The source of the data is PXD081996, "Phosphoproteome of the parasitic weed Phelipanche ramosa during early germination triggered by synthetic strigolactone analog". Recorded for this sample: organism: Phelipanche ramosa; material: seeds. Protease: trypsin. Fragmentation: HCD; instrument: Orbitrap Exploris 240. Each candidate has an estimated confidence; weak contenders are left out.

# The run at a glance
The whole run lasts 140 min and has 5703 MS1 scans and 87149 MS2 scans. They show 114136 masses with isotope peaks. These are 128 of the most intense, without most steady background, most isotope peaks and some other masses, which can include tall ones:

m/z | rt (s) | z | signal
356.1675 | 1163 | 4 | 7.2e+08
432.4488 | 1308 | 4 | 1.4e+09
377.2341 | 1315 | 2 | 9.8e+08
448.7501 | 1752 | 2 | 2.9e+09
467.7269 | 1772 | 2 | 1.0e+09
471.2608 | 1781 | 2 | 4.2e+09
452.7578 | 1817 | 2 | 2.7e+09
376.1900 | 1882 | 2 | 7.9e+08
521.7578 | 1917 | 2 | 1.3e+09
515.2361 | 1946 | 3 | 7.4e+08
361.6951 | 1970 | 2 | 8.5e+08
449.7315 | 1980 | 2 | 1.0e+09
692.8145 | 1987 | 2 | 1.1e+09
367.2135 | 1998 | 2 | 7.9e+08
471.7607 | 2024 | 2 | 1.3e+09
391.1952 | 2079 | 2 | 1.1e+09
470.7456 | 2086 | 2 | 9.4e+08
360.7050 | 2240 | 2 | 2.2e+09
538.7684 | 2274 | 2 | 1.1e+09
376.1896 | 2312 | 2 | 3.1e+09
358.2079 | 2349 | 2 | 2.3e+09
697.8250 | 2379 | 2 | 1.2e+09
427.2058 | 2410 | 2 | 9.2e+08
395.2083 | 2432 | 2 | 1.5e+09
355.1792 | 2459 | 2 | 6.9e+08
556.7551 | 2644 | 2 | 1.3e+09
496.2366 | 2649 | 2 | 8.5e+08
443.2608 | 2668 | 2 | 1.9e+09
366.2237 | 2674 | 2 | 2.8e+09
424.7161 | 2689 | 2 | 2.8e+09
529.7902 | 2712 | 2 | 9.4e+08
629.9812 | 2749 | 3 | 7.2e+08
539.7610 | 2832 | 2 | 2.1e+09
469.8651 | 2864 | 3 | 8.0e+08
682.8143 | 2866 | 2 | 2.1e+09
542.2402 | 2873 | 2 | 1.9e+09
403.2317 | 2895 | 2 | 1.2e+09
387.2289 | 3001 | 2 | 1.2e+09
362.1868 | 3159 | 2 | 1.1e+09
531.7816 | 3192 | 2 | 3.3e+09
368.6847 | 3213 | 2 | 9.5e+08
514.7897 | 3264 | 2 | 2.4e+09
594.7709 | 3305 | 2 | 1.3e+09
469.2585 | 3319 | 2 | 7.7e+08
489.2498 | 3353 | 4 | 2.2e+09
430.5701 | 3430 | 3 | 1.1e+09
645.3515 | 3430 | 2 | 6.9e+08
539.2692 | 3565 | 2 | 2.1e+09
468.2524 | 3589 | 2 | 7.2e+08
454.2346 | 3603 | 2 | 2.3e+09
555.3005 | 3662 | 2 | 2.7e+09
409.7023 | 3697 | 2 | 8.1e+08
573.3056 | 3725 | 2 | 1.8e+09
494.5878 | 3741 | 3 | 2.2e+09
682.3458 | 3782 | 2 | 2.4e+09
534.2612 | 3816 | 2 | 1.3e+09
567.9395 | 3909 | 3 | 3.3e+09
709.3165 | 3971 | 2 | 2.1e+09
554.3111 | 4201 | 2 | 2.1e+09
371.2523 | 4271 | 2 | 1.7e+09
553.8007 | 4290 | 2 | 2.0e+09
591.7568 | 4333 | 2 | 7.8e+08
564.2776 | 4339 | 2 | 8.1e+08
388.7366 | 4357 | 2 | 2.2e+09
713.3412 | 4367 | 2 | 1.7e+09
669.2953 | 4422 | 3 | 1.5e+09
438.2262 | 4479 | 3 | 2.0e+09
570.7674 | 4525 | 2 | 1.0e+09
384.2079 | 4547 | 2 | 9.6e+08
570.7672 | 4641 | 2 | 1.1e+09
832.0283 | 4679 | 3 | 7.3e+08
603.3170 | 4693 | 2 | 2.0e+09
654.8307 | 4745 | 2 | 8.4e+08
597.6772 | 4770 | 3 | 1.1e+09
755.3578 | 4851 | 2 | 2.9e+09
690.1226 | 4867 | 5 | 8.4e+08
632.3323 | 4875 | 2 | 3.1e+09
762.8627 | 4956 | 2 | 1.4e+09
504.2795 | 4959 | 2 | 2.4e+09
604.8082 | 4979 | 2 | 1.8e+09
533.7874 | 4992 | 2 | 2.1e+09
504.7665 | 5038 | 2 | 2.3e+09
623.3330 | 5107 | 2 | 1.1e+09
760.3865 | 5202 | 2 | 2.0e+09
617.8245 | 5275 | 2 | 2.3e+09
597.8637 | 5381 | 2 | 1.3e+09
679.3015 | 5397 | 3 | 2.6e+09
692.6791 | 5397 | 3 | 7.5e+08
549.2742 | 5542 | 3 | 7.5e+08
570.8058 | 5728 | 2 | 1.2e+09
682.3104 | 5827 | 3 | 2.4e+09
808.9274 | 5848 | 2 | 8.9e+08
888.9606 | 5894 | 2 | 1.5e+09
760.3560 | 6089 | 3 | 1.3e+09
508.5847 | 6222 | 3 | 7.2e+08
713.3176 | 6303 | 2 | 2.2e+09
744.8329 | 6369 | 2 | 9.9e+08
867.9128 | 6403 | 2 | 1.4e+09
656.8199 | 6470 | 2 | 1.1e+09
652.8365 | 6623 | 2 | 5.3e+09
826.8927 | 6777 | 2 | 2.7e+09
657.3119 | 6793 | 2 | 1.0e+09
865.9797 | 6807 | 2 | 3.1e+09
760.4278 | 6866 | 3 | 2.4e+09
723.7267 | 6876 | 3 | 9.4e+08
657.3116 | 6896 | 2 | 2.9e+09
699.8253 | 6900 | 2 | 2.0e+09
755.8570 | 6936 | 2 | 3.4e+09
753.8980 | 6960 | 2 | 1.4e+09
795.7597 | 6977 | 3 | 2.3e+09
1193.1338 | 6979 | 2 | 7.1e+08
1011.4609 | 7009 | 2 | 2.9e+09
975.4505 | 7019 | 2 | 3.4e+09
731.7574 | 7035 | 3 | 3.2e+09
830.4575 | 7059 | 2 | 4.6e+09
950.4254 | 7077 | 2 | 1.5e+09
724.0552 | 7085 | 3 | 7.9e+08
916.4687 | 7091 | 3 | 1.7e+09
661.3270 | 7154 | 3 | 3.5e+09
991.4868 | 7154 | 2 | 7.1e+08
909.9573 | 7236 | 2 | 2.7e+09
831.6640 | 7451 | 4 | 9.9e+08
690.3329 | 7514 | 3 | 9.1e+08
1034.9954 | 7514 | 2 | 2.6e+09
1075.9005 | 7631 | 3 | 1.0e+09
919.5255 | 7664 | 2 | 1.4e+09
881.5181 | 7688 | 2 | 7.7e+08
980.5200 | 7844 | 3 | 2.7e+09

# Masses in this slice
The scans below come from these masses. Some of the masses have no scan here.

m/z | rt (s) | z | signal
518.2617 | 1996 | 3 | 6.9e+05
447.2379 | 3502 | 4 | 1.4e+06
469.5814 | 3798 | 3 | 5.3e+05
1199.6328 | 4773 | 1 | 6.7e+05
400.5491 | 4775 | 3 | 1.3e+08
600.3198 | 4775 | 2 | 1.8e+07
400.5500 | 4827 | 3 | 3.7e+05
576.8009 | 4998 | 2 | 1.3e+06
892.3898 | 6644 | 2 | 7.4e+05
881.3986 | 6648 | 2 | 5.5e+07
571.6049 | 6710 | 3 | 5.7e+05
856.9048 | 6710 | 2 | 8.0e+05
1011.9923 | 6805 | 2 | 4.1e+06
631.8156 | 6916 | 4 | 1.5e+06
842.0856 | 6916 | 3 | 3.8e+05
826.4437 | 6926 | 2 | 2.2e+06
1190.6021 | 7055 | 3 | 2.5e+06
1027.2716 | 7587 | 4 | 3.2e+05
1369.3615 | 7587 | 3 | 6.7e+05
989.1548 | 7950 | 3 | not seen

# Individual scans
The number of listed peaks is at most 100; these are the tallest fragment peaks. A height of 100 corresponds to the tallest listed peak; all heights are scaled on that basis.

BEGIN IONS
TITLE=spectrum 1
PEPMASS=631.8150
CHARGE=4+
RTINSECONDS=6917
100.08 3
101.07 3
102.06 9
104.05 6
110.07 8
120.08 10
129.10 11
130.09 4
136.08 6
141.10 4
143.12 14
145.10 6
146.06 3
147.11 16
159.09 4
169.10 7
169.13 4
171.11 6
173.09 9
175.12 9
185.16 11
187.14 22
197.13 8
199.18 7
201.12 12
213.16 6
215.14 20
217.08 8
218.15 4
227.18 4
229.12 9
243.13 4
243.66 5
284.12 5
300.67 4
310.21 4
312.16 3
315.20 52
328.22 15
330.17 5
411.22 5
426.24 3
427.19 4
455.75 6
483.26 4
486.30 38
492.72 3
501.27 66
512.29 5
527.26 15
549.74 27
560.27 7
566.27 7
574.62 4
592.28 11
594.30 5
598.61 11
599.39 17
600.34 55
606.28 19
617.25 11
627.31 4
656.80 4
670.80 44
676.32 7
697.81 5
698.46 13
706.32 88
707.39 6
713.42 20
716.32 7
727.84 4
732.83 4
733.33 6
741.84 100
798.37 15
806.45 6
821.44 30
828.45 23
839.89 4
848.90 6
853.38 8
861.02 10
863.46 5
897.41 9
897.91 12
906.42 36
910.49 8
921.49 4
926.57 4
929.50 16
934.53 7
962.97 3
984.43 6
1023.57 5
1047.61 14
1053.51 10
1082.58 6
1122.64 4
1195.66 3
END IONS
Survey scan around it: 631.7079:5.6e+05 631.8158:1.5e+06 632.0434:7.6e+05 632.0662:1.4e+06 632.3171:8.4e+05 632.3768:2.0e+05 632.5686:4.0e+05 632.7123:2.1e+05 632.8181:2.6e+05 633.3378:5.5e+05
Plausible peptides:
1. TDREDVHMNIEAALTDLVGEPAK 0.99
Fragment matches: 147.11 -> y1 | 218.15 -> y2 | 315.20 -> y3 | 501.27 -> y5 | 600.34 -> y6 | 300.67 -> y6(2+) | 713.42 -> y7 | 828.45 -> y8 | 929.50 -> y9 | 217.08 -> b2 | 617.25 -> b5 | 716.32 -> b6 | 853.38 -> b7 | 427.19 -> b7(2+) | 984.43 -> b8 | 492.72 -> b8(2+) | 549.74 -> b9(2+) | 606.28 -> b10(2+) | 670.80 -> b11(2+) | 706.32 -> b12(2+) | 741.84 -> b13(2+) | 798.37 -> b14(2+) | 848.90 -> b15(2+) | 566.27 -> b15(3+) | 906.42 -> b16(2+) | 962.97 -> b17(2+) | 129.10 -> y1-18 | 130.09 -> y1-17 | 201.12 -> y2-17 | 426.24 -> y4-18 | 483.26 -> y5-18 | 697.81 -> b12-17(2+) | 732.83 -> b13-18(2+) | 839.89 -> b15-18(2+) | 897.41 -> b16-18(2+) | 897.91 -> b16-17(2+) | 627.31 -> precursor-18(4+) | 141.10 -> internal-PA-28 | 169.10 -> internal-PA | 185.16 -> internal-LV-28 | 187.14 -> internal-LT-28 | 197.13 -> internal-LT-18 | 213.16 -> internal-LV | 215.14 -> internal-LT | 229.12 -> internal-DL | 243.13 -> internal-IE | 284.12 -> internal-GEP | 312.16 -> internal-LTD-18 | 330.17 -> internal-LTD | 102.06 -> imm. E | 104.05 -> imm. M | 110.07 -> imm. H | 733.33 -> b13-18(2+) isotope
Probable co-eluting peptide: ATVPLKDELDIVIPTIR, 3+, precursor 631.71. Ions: 173.09 -> b2 | 175.12 -> y1 | 486.30 -> y4 | 599.39 -> y5 | 698.46 -> y6 | 926.57 -> y8 | 1082.58 -> b10 | 1195.66 -> b11

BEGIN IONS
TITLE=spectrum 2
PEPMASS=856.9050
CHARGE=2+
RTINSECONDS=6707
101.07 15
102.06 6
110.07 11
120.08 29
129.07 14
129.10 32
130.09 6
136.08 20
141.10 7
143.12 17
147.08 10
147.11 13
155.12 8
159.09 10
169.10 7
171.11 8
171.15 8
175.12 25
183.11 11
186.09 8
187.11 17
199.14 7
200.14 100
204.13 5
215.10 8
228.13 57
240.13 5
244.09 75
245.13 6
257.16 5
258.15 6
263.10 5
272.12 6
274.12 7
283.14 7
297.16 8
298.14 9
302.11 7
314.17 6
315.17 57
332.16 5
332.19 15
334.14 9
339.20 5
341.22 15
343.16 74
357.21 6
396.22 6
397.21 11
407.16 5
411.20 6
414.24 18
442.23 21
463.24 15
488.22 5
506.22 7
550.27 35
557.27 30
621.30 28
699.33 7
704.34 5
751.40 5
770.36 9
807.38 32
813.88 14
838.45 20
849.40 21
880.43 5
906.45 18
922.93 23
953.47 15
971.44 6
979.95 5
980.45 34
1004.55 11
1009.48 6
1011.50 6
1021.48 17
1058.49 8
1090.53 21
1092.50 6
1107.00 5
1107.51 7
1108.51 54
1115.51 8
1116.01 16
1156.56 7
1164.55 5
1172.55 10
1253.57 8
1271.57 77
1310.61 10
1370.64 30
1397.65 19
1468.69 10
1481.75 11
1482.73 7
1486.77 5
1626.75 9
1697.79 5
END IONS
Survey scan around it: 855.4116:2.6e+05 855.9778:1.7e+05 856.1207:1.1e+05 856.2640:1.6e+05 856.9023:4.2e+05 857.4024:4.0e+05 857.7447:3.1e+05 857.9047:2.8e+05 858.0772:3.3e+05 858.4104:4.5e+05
Plausible peptides:
1. GADVVYSDVWASMGQK 0.99
Fragment matches: 147.11 -> y1 | 332.19 -> y3 | 463.24 -> y4 | 550.27 -> y5 | 621.30 -> y6 | 807.38 -> y7 | 906.45 -> y8 | 1021.48 -> y9 | 1108.51 -> y10 | 1271.57 -> y11 | 1370.64 -> y12 | 129.07 -> b2 | 244.09 -> b3 | 343.16 -> b4 | 442.23 -> b5 | 1092.50 -> b10 | 129.10 -> y1-18 | 130.09 -> y1-17 | 257.16 -> y2-18 | 258.15 -> y2-17 | 315.17 -> y3-17 | 1253.57 -> y11-18 | 101.07 -> a2 | 414.24 -> a5 | 171.15 -> internal-VV-28 | 186.09 -> internal-GQ | 187.11 -> internal-DV-28 | 199.14 -> internal-VV | 215.10 -> internal-DV | 314.17 -> internal-DVV | 488.22 -> internal-SDVW | 136.08 -> imm. Y | 159.09 -> imm. W

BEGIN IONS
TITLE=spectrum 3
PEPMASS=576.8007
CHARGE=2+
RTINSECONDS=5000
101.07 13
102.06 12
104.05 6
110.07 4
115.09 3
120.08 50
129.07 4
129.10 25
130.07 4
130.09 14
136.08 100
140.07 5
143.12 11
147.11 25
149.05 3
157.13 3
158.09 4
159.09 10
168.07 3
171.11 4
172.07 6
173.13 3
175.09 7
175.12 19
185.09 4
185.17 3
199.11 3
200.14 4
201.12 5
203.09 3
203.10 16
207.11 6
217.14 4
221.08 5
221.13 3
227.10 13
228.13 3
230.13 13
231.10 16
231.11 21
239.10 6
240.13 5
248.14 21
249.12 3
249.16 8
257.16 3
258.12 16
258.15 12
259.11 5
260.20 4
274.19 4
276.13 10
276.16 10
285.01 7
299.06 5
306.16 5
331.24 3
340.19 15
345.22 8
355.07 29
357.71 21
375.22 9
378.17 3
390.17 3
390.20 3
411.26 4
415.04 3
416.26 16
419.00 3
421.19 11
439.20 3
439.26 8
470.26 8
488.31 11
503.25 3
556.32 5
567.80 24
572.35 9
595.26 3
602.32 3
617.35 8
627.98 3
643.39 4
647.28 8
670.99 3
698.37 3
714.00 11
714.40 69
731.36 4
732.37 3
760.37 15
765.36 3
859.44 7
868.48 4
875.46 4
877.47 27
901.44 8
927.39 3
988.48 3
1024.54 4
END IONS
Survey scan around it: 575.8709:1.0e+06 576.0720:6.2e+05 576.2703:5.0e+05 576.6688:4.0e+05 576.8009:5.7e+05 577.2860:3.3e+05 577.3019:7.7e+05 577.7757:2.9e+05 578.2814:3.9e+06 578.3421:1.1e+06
Plausible peptides:
1. QFYPELVEK 0.99
Fragment matches: 147.11 -> y1 | 276.16 -> y2 | 375.22 -> y3 | 488.31 -> y4 | 617.35 -> y5 | 714.40 -> y6 | 357.71 -> y6(2+) | 877.47 -> y7 | 1024.54 -> y8 | 276.13 -> b2 | 439.20 -> b3 | 129.10 -> y1-18 | 130.09 -> y1-17 | 258.15 -> y2-18 | 258.12 -> b2-18 | 259.11 -> b2-17 | 421.19 -> b3-18 | 647.28 -> b5-18 | 760.37 -> b6-18 | 859.44 -> b7-18 | 988.48 -> b8-18 | 101.07 -> a1 | 248.14 -> a2 | 567.80 -> precursor-18(2+) | 199.11 -> internal-PE-28 | 227.10 -> internal-PE | 340.19 -> internal-PEL | 390.17 -> internal-YPE | 439.26 -> internal-PELV | 503.25 -> internal-YPEL | 102.06 -> imm. E | 120.08 -> imm. F | 136.08 -> imm. Y

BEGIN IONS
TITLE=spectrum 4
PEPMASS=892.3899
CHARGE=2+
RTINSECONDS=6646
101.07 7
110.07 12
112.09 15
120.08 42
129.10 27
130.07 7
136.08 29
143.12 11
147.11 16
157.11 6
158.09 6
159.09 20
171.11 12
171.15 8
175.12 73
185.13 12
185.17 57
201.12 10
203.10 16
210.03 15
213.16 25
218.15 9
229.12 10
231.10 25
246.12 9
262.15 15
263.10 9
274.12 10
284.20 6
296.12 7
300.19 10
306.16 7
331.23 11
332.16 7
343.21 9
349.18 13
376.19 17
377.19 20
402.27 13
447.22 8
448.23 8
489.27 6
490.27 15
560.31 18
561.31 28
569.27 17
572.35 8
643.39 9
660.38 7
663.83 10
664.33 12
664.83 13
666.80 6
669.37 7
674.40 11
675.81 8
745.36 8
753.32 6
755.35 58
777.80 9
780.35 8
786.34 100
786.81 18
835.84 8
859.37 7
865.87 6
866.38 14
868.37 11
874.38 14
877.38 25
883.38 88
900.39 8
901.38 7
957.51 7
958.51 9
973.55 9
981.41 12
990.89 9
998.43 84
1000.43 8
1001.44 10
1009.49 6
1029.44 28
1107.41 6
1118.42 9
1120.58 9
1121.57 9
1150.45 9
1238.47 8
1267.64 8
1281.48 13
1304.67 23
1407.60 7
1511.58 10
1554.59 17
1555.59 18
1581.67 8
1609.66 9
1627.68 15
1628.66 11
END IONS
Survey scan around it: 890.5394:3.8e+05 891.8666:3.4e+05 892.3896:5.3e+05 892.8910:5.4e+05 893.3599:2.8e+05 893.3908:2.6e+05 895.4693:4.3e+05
Plausible peptides:
1. LVSWYDNEWGYSSR, carrying a sodium ion in place of a proton (+21.982 Da) at an undetermined site 0.90
Fragment matches: 175.12 -> y1 | 262.15 -> y2 | 349.18 -> y3 | 569.27 -> y5 | 755.35 -> y6 | 998.43 -> y8 | 835.84 -> y13(2+) | 213.16 -> b2 | 300.19 -> b3 | 786.34 -> b6 | 900.39 -> b7 | 1029.44 -> b8 | 1609.66 -> b13 | 157.11 -> y1-18 | 158.09 -> y1-17 | 332.16 -> y3-17 | 866.38 -> y7-18 | 981.41 -> y8-17 | 1118.42 -> y9-17 | 1281.48 -> y10-17 | 1554.59 -> y12-17 | 777.80 -> y12-17(2+) | 185.17 -> a2 | 1001.44 -> a8 | 1581.67 -> a13 | 883.38 -> precursor-18(2+) | 246.12 -> internal-SW-28 | 274.12 -> internal-SW | 112.09 -> imm. R-17 | 136.08 -> imm. Y | 159.09 -> imm. W | 1555.59 -> y12-17 isotope

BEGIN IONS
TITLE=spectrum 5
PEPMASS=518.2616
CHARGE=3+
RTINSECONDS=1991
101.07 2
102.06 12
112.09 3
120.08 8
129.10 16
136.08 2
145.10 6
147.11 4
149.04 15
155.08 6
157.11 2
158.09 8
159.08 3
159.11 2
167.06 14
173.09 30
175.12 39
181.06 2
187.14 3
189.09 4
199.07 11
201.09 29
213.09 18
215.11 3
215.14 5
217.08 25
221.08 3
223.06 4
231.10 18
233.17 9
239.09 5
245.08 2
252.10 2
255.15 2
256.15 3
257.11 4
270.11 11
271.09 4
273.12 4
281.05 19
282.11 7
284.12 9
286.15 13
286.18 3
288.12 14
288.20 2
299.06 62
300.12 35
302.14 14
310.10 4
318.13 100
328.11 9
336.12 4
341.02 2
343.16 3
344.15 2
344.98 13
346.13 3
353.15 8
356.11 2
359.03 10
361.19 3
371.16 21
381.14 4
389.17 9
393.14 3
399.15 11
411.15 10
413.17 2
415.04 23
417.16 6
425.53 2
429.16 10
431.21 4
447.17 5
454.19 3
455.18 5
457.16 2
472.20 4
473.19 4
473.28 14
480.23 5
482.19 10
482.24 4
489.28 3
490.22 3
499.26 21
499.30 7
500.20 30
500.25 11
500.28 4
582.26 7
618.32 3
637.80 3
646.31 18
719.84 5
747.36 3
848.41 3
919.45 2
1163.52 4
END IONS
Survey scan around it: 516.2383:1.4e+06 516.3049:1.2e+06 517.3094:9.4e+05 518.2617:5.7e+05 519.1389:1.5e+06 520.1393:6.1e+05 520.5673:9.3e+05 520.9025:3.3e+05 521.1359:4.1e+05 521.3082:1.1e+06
Plausible peptides:
1. LFKDEATEEKGER at M+1 0.90
Fragment matches: 175.12 -> y1 | 361.19 -> y3 | 489.28 -> y4 | 618.32 -> y5 | 747.36 -> y6 | 848.41 -> y7 | 919.45 -> y8 | 1163.52 -> y10 | 582.26 -> y10(2+) | 646.31 -> y11(2+) | 431.21 -> y11(3+) | 719.84 -> y12(2+) | 480.23 -> y12(3+) | 157.11 -> y1-18 | 158.09 -> y1-17 | 286.15 -> y2-18 | 637.80 -> y11-17(2+) | 233.17 -> a2 | 102.06 -> imm. E | 112.09 -> imm. R-17 | 120.08 -> imm. F

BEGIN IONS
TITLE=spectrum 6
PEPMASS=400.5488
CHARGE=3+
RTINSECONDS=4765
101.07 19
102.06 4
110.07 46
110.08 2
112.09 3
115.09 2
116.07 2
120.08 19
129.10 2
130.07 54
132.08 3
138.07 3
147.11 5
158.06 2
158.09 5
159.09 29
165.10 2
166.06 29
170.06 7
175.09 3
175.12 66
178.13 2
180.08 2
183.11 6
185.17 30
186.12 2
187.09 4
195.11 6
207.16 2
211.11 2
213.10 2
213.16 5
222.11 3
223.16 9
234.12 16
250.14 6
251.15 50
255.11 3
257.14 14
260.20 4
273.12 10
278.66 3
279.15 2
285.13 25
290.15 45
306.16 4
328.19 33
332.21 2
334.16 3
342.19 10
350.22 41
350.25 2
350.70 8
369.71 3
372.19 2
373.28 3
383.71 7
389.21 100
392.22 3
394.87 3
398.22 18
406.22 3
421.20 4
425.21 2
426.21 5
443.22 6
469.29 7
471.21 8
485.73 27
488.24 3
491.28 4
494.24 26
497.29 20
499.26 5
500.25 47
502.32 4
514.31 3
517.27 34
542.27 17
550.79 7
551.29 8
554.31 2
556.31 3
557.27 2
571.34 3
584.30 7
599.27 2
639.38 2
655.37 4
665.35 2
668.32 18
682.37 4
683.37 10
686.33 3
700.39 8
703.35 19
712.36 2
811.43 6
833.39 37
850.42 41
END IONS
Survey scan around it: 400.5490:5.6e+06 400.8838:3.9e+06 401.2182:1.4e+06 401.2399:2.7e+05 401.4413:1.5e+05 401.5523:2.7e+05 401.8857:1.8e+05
Plausible peptides:
1. VIHFWQVDR 0.99
Fragment matches: 175.12 -> y1 | 290.15 -> y2 | 389.21 -> y3 | 195.11 -> y3(2+) | 517.27 -> y4 | 703.35 -> y5 | 850.42 -> y6 | 494.24 -> y7(2+) | 550.79 -> y8(2+) | 213.16 -> b2 | 350.22 -> b3 | 497.29 -> b4 | 683.37 -> b5 | 342.19 -> b5(2+) | 811.43 -> b6 | 406.22 -> b6(2+) | 158.09 -> y1-17 | 273.12 -> y2-17 | 372.19 -> y3-17 | 499.26 -> y4-18 | 500.25 -> y4-17 | 250.14 -> y4-18(2+) | 686.33 -> y5-17 | 833.39 -> y6-17 | 485.73 -> y7-17(2+) | 542.27 -> y8-17(2+) | 332.21 -> b3-18 | 185.17 -> a2 | 469.29 -> a4 | 655.37 -> a5 | 394.87 -> precursor-17(3+) | 223.16 -> internal-IH-28 | 251.15 -> internal-IH | 257.14 -> internal-HF-28 | 285.13 -> internal-HF | 306.16 -> internal-FW-28 | 334.16 -> internal-FW | 398.22 -> internal-IHF | 471.21 -> internal-HFW | 584.30 -> internal-IHFW | 599.27 -> internal-HFWQ | 101.07 -> imm. Q | 110.07 -> imm. H | 112.09 -> imm. R-17 | 120.08 -> imm. F | 159.09 -> imm. W | 551.29 -> y8(2+) isotope

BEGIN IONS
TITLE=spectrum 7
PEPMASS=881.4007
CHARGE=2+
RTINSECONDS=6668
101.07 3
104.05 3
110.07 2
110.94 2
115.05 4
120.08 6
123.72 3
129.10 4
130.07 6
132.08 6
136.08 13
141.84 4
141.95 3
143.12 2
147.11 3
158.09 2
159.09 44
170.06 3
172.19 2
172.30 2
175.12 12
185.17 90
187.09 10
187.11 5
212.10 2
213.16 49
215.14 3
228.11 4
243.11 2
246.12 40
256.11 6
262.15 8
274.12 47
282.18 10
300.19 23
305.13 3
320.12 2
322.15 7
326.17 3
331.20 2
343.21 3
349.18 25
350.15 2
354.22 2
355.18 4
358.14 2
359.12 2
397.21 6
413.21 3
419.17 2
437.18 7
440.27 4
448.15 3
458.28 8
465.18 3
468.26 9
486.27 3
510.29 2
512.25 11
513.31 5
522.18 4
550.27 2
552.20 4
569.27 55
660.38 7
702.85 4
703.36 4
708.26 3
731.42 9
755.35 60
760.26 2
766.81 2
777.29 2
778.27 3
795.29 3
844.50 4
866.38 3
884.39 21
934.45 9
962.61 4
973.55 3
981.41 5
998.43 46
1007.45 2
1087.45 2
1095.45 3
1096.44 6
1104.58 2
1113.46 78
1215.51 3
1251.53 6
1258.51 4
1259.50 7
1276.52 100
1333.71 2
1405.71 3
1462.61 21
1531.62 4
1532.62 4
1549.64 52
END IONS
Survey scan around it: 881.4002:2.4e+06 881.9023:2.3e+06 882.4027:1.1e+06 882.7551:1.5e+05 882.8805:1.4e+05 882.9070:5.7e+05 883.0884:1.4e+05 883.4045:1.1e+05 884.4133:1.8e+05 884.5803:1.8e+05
Relative to scan 4, the neutral mass is about 21.98 Da lighter. The peaks in common include that scan's b2, b3, y1, y2, y3, y5, y6 and y8. Shifted by that mass: that scan's b8 to 1007.45.
Plausible peptides:
1. LVSWYDNEWGYSSR 0.99
Fragment matches: 175.12 -> y1 | 262.15 -> y2 | 349.18 -> y3 | 512.25 -> y4 | 569.27 -> y5 | 755.35 -> y6 | 884.39 -> y7 | 998.43 -> y8 | 1113.46 -> y9 | 1276.52 -> y10 | 1462.61 -> y11 | 1549.64 -> y12 | 213.16 -> b2 | 300.19 -> b3 | 486.27 -> b4 | 1007.45 -> b8 | 158.09 -> y1-17 | 866.38 -> y7-18 | 981.41 -> y8-17 | 1095.45 -> y9-18 | 1096.44 -> y9-17 | 1258.51 -> y10-18 | 1259.50 -> y10-17 | 1531.62 -> y12-18 | 1532.62 -> y12-17 | 766.81 -> y12-17(2+) | 282.18 -> b3-18 | 468.26 -> b4-18 | 185.17 -> a2 | 458.28 -> a4 | 187.11 -> internal-VS | 246.12 -> internal-SW-28 | 256.11 -> internal-SW-18 | 274.12 -> internal-SW | 322.15 -> internal-WY-28 | 350.15 -> internal-WY | 359.12 -> internal-DNE | 419.17 -> internal-SWY-18 | 437.18 -> internal-SWY | 465.18 -> internal-WYD | 522.18 -> internal-YDNE | 136.08 -> imm. Y | 159.09 -> imm. W

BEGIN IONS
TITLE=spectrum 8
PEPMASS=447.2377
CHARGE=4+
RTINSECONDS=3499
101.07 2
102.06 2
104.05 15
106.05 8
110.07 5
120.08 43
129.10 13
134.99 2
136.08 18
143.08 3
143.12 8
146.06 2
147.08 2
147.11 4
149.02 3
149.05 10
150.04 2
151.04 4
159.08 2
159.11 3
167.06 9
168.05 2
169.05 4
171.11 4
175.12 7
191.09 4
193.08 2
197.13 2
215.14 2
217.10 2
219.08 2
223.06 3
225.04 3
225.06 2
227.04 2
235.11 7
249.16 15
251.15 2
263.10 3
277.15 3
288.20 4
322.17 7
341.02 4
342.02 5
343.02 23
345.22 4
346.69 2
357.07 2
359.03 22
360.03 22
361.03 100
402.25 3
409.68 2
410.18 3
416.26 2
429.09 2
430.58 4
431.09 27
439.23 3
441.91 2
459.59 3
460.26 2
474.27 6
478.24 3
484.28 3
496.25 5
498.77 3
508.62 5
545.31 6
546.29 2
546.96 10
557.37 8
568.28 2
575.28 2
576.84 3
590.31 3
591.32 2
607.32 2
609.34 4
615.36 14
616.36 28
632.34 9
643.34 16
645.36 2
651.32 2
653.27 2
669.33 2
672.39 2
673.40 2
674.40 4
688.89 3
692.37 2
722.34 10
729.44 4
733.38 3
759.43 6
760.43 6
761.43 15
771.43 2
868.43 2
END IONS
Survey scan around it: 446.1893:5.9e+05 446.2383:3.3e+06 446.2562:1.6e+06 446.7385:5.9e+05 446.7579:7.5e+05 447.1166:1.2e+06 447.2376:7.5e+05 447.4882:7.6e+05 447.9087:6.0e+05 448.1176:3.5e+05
Plausible peptides:
1. FDFSHGKPVKPEELR 0.99
Fragment matches: 175.12 -> y1 | 288.20 -> y2 | 546.29 -> y4 | 643.34 -> y5 | 322.17 -> y5(2+) | 484.28 -> y8(2+) | 576.84 -> y10(2+) | 430.58 -> y11(3+) | 688.89 -> y12(2+) | 459.59 -> y12(3+) | 508.62 -> y13(3+) | 546.96 -> y14(3+) | 263.10 -> b2 | 235.11 -> a2 | 102.06 -> imm. E | 110.07 -> imm. H | 120.08 -> imm. F

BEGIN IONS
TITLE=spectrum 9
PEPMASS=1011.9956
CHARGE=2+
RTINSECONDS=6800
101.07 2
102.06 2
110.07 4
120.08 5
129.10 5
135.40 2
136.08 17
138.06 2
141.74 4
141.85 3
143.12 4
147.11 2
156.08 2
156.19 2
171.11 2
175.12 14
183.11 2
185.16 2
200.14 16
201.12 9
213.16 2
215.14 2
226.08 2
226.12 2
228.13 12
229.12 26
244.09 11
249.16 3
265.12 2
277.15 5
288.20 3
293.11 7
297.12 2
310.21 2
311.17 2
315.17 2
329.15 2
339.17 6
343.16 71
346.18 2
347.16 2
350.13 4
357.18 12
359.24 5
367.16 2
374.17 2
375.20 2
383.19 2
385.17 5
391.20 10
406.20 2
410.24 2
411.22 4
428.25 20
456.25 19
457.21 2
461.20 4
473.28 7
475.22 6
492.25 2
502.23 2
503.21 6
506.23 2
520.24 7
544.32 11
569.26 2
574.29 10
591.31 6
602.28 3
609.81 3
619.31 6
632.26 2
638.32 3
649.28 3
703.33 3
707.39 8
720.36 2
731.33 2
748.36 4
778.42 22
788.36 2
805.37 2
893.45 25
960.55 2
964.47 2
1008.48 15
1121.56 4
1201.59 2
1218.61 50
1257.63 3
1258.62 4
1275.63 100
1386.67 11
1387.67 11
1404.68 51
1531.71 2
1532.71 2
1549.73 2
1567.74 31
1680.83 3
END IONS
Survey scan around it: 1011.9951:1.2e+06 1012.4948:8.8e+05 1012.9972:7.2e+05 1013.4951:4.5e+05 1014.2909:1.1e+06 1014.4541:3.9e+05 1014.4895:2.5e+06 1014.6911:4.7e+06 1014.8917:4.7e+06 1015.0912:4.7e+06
Plausible peptides:
1. VENLYEGPLDDAYANAIR 0.99
Fragment matches: 175.12 -> y1 | 288.20 -> y2 | 359.24 -> y3 | 473.28 -> y4 | 544.32 -> y5 | 707.39 -> y6 | 778.42 -> y7 | 893.45 -> y8 | 1008.48 -> y9 | 1121.56 -> y10 | 1218.61 -> y11 | 609.81 -> y11(2+) | 1275.63 -> y12 | 638.32 -> y12(2+) | 1404.68 -> y13 | 1567.74 -> y14 | 1680.83 -> y15 | 229.12 -> b2 | 343.16 -> b3 | 456.25 -> b4 | 619.31 -> b5 | 748.36 -> b6 | 805.37 -> b7 | 1201.59 -> y11-17 | 1257.63 -> y12-18 | 1386.67 -> y13-18 | 1549.73 -> y14-18 | 602.28 -> b5-17 | 731.33 -> b6-17 | 201.12 -> a2 | 315.17 -> a3 | 428.25 -> a4 | 591.31 -> a5 | 720.36 -> a6 | 200.14 -> internal-NL-28 | 226.08 -> internal-EN-18 | 228.13 -> internal-NL | 244.09 -> internal-EN | 249.16 -> internal-LY-28 | 265.12 -> internal-YE-28 | 277.15 -> internal-LY | 293.11 -> internal-YE | 339.17 -> internal-ENL-18 | 350.13 -> internal-YEG | 357.18 -> internal-ENL | 383.19 -> internal-GPLD | 391.20 -> internal-NLY | 406.20 -> internal-LYE | 520.24 -> internal-ENLY | 102.06 -> imm. E | 136.08 -> imm. Y | 1258.62 -> y12-18 isotope | 1387.67 -> y13-18 isotope

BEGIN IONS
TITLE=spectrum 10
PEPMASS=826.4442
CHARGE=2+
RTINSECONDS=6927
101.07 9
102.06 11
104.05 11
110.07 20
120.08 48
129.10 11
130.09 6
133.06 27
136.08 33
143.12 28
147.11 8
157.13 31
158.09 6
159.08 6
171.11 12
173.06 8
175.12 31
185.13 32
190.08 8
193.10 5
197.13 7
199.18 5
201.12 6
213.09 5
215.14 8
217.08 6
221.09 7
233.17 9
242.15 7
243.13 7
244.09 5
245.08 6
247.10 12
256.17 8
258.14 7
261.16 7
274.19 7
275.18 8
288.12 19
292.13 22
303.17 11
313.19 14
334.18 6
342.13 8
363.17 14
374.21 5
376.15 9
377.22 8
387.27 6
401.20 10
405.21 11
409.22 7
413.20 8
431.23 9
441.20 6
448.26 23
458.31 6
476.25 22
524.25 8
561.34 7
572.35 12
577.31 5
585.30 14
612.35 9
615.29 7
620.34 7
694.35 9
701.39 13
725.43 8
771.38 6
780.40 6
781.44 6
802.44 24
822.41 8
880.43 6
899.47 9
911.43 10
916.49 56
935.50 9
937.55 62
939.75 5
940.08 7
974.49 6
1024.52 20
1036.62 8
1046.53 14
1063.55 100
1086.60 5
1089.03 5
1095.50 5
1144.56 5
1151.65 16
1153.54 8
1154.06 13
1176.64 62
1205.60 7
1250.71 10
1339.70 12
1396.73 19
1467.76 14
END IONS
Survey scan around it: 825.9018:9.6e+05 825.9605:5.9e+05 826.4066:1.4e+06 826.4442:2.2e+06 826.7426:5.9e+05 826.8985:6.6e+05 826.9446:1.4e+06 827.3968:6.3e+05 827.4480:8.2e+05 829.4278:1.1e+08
Plausible peptides:
1. ALAGYLFNTENAIVR 0.99
Fragment matches: 175.12 -> y1 | 274.19 -> y2 | 387.27 -> y3 | 458.31 -> y4 | 572.35 -> y5 | 701.39 -> y6 | 802.44 -> y7 | 916.49 -> y8 | 1063.55 -> y9 | 1176.64 -> y10 | 1339.70 -> y11 | 1396.73 -> y12 | 1467.76 -> y13 | 185.13 -> b2 | 256.17 -> b3 | 313.19 -> b4 | 476.25 -> b5 | 158.09 -> y1-17 | 899.47 -> y8-17 | 1046.53 -> y9-17 | 157.13 -> a2 | 448.26 -> a5 | 193.10 -> internal-GY-28 | 221.09 -> internal-GY | 233.17 -> internal-LF-28 | 242.15 -> internal-LAG | 244.09 -> internal-EN | 261.16 -> internal-LF | 292.13 -> internal-AGY | 334.18 -> internal-GYL | 363.17 -> internal-FNT | 405.21 -> internal-LAGY | 102.06 -> imm. E | 120.08 -> imm. F | 136.08 -> imm. Y

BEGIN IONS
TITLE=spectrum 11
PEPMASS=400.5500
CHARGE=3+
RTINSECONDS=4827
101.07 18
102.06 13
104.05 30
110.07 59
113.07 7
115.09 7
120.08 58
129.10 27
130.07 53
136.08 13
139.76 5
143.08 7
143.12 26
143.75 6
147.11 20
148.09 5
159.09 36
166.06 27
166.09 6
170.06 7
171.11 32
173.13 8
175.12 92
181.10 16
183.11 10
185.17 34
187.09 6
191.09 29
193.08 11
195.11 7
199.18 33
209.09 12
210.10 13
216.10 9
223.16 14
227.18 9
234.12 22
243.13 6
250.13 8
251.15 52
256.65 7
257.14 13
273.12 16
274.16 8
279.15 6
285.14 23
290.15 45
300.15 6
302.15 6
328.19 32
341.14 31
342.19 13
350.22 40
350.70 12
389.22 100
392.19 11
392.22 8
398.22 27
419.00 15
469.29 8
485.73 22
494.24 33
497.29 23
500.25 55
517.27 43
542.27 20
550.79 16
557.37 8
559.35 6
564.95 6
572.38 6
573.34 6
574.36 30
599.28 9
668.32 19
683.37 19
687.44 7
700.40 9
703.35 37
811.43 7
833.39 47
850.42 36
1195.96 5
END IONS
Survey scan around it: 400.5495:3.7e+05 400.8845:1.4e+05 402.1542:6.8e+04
Same precursor as scan 6. The peaks in common include scan 6's y2, y3, y3(2+), y4, y5, y6, y7(2+) and y8(2+).
Plausible peptides:
1. VIHFWQVDR 0.99
Fragment matches: 175.12 -> y1 | 290.15 -> y2 | 389.22 -> y3 | 195.11 -> y3(2+) | 517.27 -> y4 | 703.35 -> y5 | 850.42 -> y6 | 494.24 -> y7(2+) | 550.79 -> y8(2+) | 350.22 -> b3 | 497.29 -> b4 | 683.37 -> b5 | 342.19 -> b5(2+) | 811.43 -> b6 | 273.12 -> y2-17 | 500.25 -> y4-17 | 250.13 -> y4-18(2+) | 833.39 -> y6-17 | 485.73 -> y7-17(2+) | 542.27 -> y8-17(2+) | 185.17 -> a2 | 469.29 -> a4 | 223.16 -> internal-IH-28 | 251.15 -> internal-IH | 257.14 -> internal-HF-28 | 285.14 -> internal-HF | 398.22 -> internal-IHF | 599.28 -> internal-HFWQ | 101.07 -> imm. Q | 110.07 -> imm. H | 120.08 -> imm. F | 159.09 -> imm. W

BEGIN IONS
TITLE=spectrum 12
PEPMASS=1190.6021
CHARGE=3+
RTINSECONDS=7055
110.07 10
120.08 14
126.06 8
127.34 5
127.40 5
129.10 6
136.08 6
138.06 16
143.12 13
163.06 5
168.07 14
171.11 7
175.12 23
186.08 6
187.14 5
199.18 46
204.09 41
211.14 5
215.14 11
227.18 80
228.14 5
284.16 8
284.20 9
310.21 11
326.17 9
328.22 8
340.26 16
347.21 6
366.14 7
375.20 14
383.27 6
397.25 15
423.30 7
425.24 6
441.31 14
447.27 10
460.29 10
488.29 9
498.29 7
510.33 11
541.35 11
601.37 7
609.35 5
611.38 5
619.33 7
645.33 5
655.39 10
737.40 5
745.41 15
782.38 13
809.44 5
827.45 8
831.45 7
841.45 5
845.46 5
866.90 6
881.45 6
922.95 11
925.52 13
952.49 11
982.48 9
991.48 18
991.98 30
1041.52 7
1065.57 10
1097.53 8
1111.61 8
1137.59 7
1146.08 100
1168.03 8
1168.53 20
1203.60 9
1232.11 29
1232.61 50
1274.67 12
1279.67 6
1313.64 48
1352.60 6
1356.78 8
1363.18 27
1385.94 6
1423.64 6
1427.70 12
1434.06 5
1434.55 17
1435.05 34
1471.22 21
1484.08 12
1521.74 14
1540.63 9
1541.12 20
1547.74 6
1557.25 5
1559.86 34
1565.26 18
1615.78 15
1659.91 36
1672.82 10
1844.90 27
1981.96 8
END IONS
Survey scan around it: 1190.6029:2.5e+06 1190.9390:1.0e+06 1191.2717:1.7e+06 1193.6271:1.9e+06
Plausible peptides: not identified

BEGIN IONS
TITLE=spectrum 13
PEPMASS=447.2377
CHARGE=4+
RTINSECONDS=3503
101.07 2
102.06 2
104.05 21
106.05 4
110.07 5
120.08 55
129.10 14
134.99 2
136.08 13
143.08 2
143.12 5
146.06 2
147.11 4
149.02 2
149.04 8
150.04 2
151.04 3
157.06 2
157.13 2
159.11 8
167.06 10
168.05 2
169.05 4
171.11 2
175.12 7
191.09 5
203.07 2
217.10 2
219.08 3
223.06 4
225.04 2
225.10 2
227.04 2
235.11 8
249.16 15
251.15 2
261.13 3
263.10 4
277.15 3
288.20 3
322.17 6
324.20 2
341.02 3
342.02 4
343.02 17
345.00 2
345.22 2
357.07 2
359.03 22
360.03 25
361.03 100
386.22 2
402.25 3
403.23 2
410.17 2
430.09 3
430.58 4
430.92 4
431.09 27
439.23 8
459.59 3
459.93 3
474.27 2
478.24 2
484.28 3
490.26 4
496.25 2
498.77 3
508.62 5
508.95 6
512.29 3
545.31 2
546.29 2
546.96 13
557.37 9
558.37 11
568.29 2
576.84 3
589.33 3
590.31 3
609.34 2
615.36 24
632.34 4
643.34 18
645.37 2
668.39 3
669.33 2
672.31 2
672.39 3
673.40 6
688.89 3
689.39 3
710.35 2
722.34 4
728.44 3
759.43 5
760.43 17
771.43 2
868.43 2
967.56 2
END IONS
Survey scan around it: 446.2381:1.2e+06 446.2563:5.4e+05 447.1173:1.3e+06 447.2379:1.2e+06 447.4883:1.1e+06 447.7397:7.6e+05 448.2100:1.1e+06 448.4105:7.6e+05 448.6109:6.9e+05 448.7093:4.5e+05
Same precursor as scan 8 and at about the same time. Recurring here: that scan's y5(2+), y8(2+), y10(2+), y11(3+), y12(2+), y12(3+), y13(3+) and y14(3+).
Plausible peptides:
1. FDFSHGKPVKPEELR 0.99
Fragment matches: 175.12 -> y1 | 288.20 -> y2 | 546.29 -> y4 | 643.34 -> y5 | 322.17 -> y5(2+) | 771.43 -> y6 | 386.22 -> y6(2+) | 967.56 -> y8 | 484.28 -> y8(2+) | 576.84 -> y10(2+) | 645.37 -> y11(2+) | 430.58 -> y11(3+) | 688.89 -> y12(2+) | 459.59 -> y12(3+) | 508.62 -> y13(3+) | 546.96 -> y14(3+) | 263.10 -> b2 | 410.17 -> b3 | 235.11 -> a2 | 102.06 -> imm. E | 110.07 -> imm. H | 120.08 -> imm. F | 430.92 -> y11(3+) isotope | 459.93 -> y12(3+) isotope | 508.95 -> y13(3+) isotope | 689.39 -> y12(2+) isotope

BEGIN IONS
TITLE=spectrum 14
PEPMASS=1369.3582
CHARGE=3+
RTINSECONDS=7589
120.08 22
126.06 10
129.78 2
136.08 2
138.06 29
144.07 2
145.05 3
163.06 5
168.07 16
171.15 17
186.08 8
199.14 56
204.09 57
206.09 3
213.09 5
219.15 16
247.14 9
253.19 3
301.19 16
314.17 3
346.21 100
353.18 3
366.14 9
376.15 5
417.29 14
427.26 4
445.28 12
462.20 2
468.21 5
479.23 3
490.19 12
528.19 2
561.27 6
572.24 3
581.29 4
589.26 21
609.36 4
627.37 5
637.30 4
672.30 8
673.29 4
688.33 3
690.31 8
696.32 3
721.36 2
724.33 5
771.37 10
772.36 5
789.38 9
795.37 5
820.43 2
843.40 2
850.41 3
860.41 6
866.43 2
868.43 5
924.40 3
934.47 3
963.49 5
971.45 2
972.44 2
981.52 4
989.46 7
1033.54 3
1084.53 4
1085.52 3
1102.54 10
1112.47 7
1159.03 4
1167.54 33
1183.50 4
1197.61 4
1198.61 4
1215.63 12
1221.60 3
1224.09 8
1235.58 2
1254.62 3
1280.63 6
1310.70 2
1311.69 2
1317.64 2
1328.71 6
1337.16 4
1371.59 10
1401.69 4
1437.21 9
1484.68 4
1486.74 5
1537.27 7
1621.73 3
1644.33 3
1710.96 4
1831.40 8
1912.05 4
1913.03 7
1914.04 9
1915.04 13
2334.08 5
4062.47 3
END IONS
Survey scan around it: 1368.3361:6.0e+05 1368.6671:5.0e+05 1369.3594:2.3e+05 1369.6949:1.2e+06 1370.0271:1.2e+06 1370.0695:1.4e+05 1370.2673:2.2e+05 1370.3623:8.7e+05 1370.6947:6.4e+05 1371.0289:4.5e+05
Plausible peptides:
1. VIFVPDYNVSVAELLIPASELSQHISTAGMEASGTSNMK 0.90
Fragment matches: 479.23 -> y4 | 637.30 -> y6 | 724.33 -> y7 | 795.37 -> y8 | 924.40 -> y9 | 1112.47 -> y11 | 1183.50 -> y12 | 1371.59 -> y14 | 1484.68 -> y15 | 1621.73 -> y16 | 2334.08 -> y23 | 1167.54 -> y23(2+) | 1224.09 -> y24(2+) | 1280.63 -> y25(2+) | 1337.16 -> y26(2+) | 1401.69 -> y27(2+) | 1437.21 -> y28(2+) | 1486.74 -> y29(2+) | 1311.69 -> b24(2+) | 462.20 -> y4-17 | 1159.03 -> y23-17(2+) | 120.08 -> imm. F | 136.08 -> imm. Y

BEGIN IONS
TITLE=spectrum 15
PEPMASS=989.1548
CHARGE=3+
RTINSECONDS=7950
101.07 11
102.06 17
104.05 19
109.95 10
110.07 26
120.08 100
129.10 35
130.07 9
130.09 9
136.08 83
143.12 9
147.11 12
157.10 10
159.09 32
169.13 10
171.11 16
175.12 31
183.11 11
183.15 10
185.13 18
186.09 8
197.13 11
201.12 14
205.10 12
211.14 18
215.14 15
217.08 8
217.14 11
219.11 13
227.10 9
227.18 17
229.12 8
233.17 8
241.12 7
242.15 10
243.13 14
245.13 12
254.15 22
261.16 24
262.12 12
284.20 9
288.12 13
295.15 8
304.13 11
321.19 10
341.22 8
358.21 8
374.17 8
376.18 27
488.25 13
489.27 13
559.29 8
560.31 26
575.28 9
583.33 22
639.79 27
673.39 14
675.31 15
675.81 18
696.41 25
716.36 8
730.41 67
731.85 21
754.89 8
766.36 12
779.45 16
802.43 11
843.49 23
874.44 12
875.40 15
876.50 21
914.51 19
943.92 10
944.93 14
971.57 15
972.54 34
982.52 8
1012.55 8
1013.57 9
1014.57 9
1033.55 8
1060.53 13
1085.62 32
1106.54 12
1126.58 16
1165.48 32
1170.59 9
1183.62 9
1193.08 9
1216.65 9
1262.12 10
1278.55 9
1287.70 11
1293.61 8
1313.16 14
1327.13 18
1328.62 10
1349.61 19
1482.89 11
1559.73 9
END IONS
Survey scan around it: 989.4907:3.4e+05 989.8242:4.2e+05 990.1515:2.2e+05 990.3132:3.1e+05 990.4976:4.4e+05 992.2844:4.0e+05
Plausible peptides: unknown

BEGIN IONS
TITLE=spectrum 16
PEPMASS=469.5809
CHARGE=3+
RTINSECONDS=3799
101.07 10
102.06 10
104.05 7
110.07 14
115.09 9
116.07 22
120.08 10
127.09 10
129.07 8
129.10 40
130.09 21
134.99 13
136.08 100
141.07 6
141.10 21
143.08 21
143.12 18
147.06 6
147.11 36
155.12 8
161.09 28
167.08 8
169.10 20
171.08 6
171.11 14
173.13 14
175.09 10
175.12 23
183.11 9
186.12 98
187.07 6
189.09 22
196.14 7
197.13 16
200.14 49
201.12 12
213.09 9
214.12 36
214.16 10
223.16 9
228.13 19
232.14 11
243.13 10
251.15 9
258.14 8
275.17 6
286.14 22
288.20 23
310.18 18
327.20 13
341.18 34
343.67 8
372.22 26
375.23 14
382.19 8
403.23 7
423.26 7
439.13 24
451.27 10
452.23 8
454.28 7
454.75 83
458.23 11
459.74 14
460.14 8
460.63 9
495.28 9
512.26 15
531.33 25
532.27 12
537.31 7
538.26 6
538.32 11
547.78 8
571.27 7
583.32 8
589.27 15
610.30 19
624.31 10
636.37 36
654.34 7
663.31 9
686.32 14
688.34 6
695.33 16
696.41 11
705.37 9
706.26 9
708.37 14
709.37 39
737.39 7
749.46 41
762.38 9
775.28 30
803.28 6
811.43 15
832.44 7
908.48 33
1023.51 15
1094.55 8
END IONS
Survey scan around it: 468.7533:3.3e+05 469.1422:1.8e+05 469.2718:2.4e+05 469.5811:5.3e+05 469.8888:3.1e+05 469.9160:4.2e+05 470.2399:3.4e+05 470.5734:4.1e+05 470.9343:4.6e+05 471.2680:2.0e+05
Plausible peptides:
1. NVVADPDIEHAVK 0.99
Fragment matches: 147.11 -> y1 | 454.28 -> y4 | 583.32 -> y5 | 696.41 -> y6 | 811.43 -> y7 | 908.48 -> y8 | 454.75 -> y8(2+) | 1023.51 -> y9 | 512.26 -> y9(2+) | 1094.55 -> y10 | 547.78 -> y10(2+) | 214.12 -> b2 | 129.10 -> y1-18 | 130.09 -> y1-17 | 186.12 -> a2 | 286.14 -> internal-VAD | 663.31 -> internal-PDIEHA | 102.06 -> imm. E | 110.07 -> imm. H

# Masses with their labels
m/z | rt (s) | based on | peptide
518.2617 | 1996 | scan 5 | LFKDEATEEKGER at M+1
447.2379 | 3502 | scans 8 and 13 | FDFSHGKPVKPEELR
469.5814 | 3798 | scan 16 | NVVADPDIEHAVK
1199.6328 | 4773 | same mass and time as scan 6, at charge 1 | VIHFWQVDR
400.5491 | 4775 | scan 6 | VIHFWQVDR
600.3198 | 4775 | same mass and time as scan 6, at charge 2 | VIHFWQVDR
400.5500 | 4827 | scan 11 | VIHFWQVDR
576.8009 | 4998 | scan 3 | QFYPELVEK
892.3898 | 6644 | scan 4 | LVSWYDNEWGYSSR + a sodium ion in place of a proton (+21.982 Da) (site open)
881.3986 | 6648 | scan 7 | LVSWYDNEWGYSSR
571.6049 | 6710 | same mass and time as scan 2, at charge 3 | GADVVYSDVWASMGQK
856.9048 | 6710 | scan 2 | GADVVYSDVWASMGQK
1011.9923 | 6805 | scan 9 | VENLYEGPLDDAYANAIR
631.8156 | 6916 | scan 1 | TDREDVHMNIEAALTDLVGEPAK
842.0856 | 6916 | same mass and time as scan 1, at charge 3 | TDREDVHMNIEAALTDLVGEPAK
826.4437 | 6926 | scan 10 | ALAGYLFNTENAIVR
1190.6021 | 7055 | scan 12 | unassigned
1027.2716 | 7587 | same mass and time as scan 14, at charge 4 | VIFVPDYNVSVAELLIPASELSQHISTAGMEASGTSNMK
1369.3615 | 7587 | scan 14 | VIFVPDYNVSVAELLIPASELSQHISTAGMEASGTSNMK
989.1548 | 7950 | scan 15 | unassigned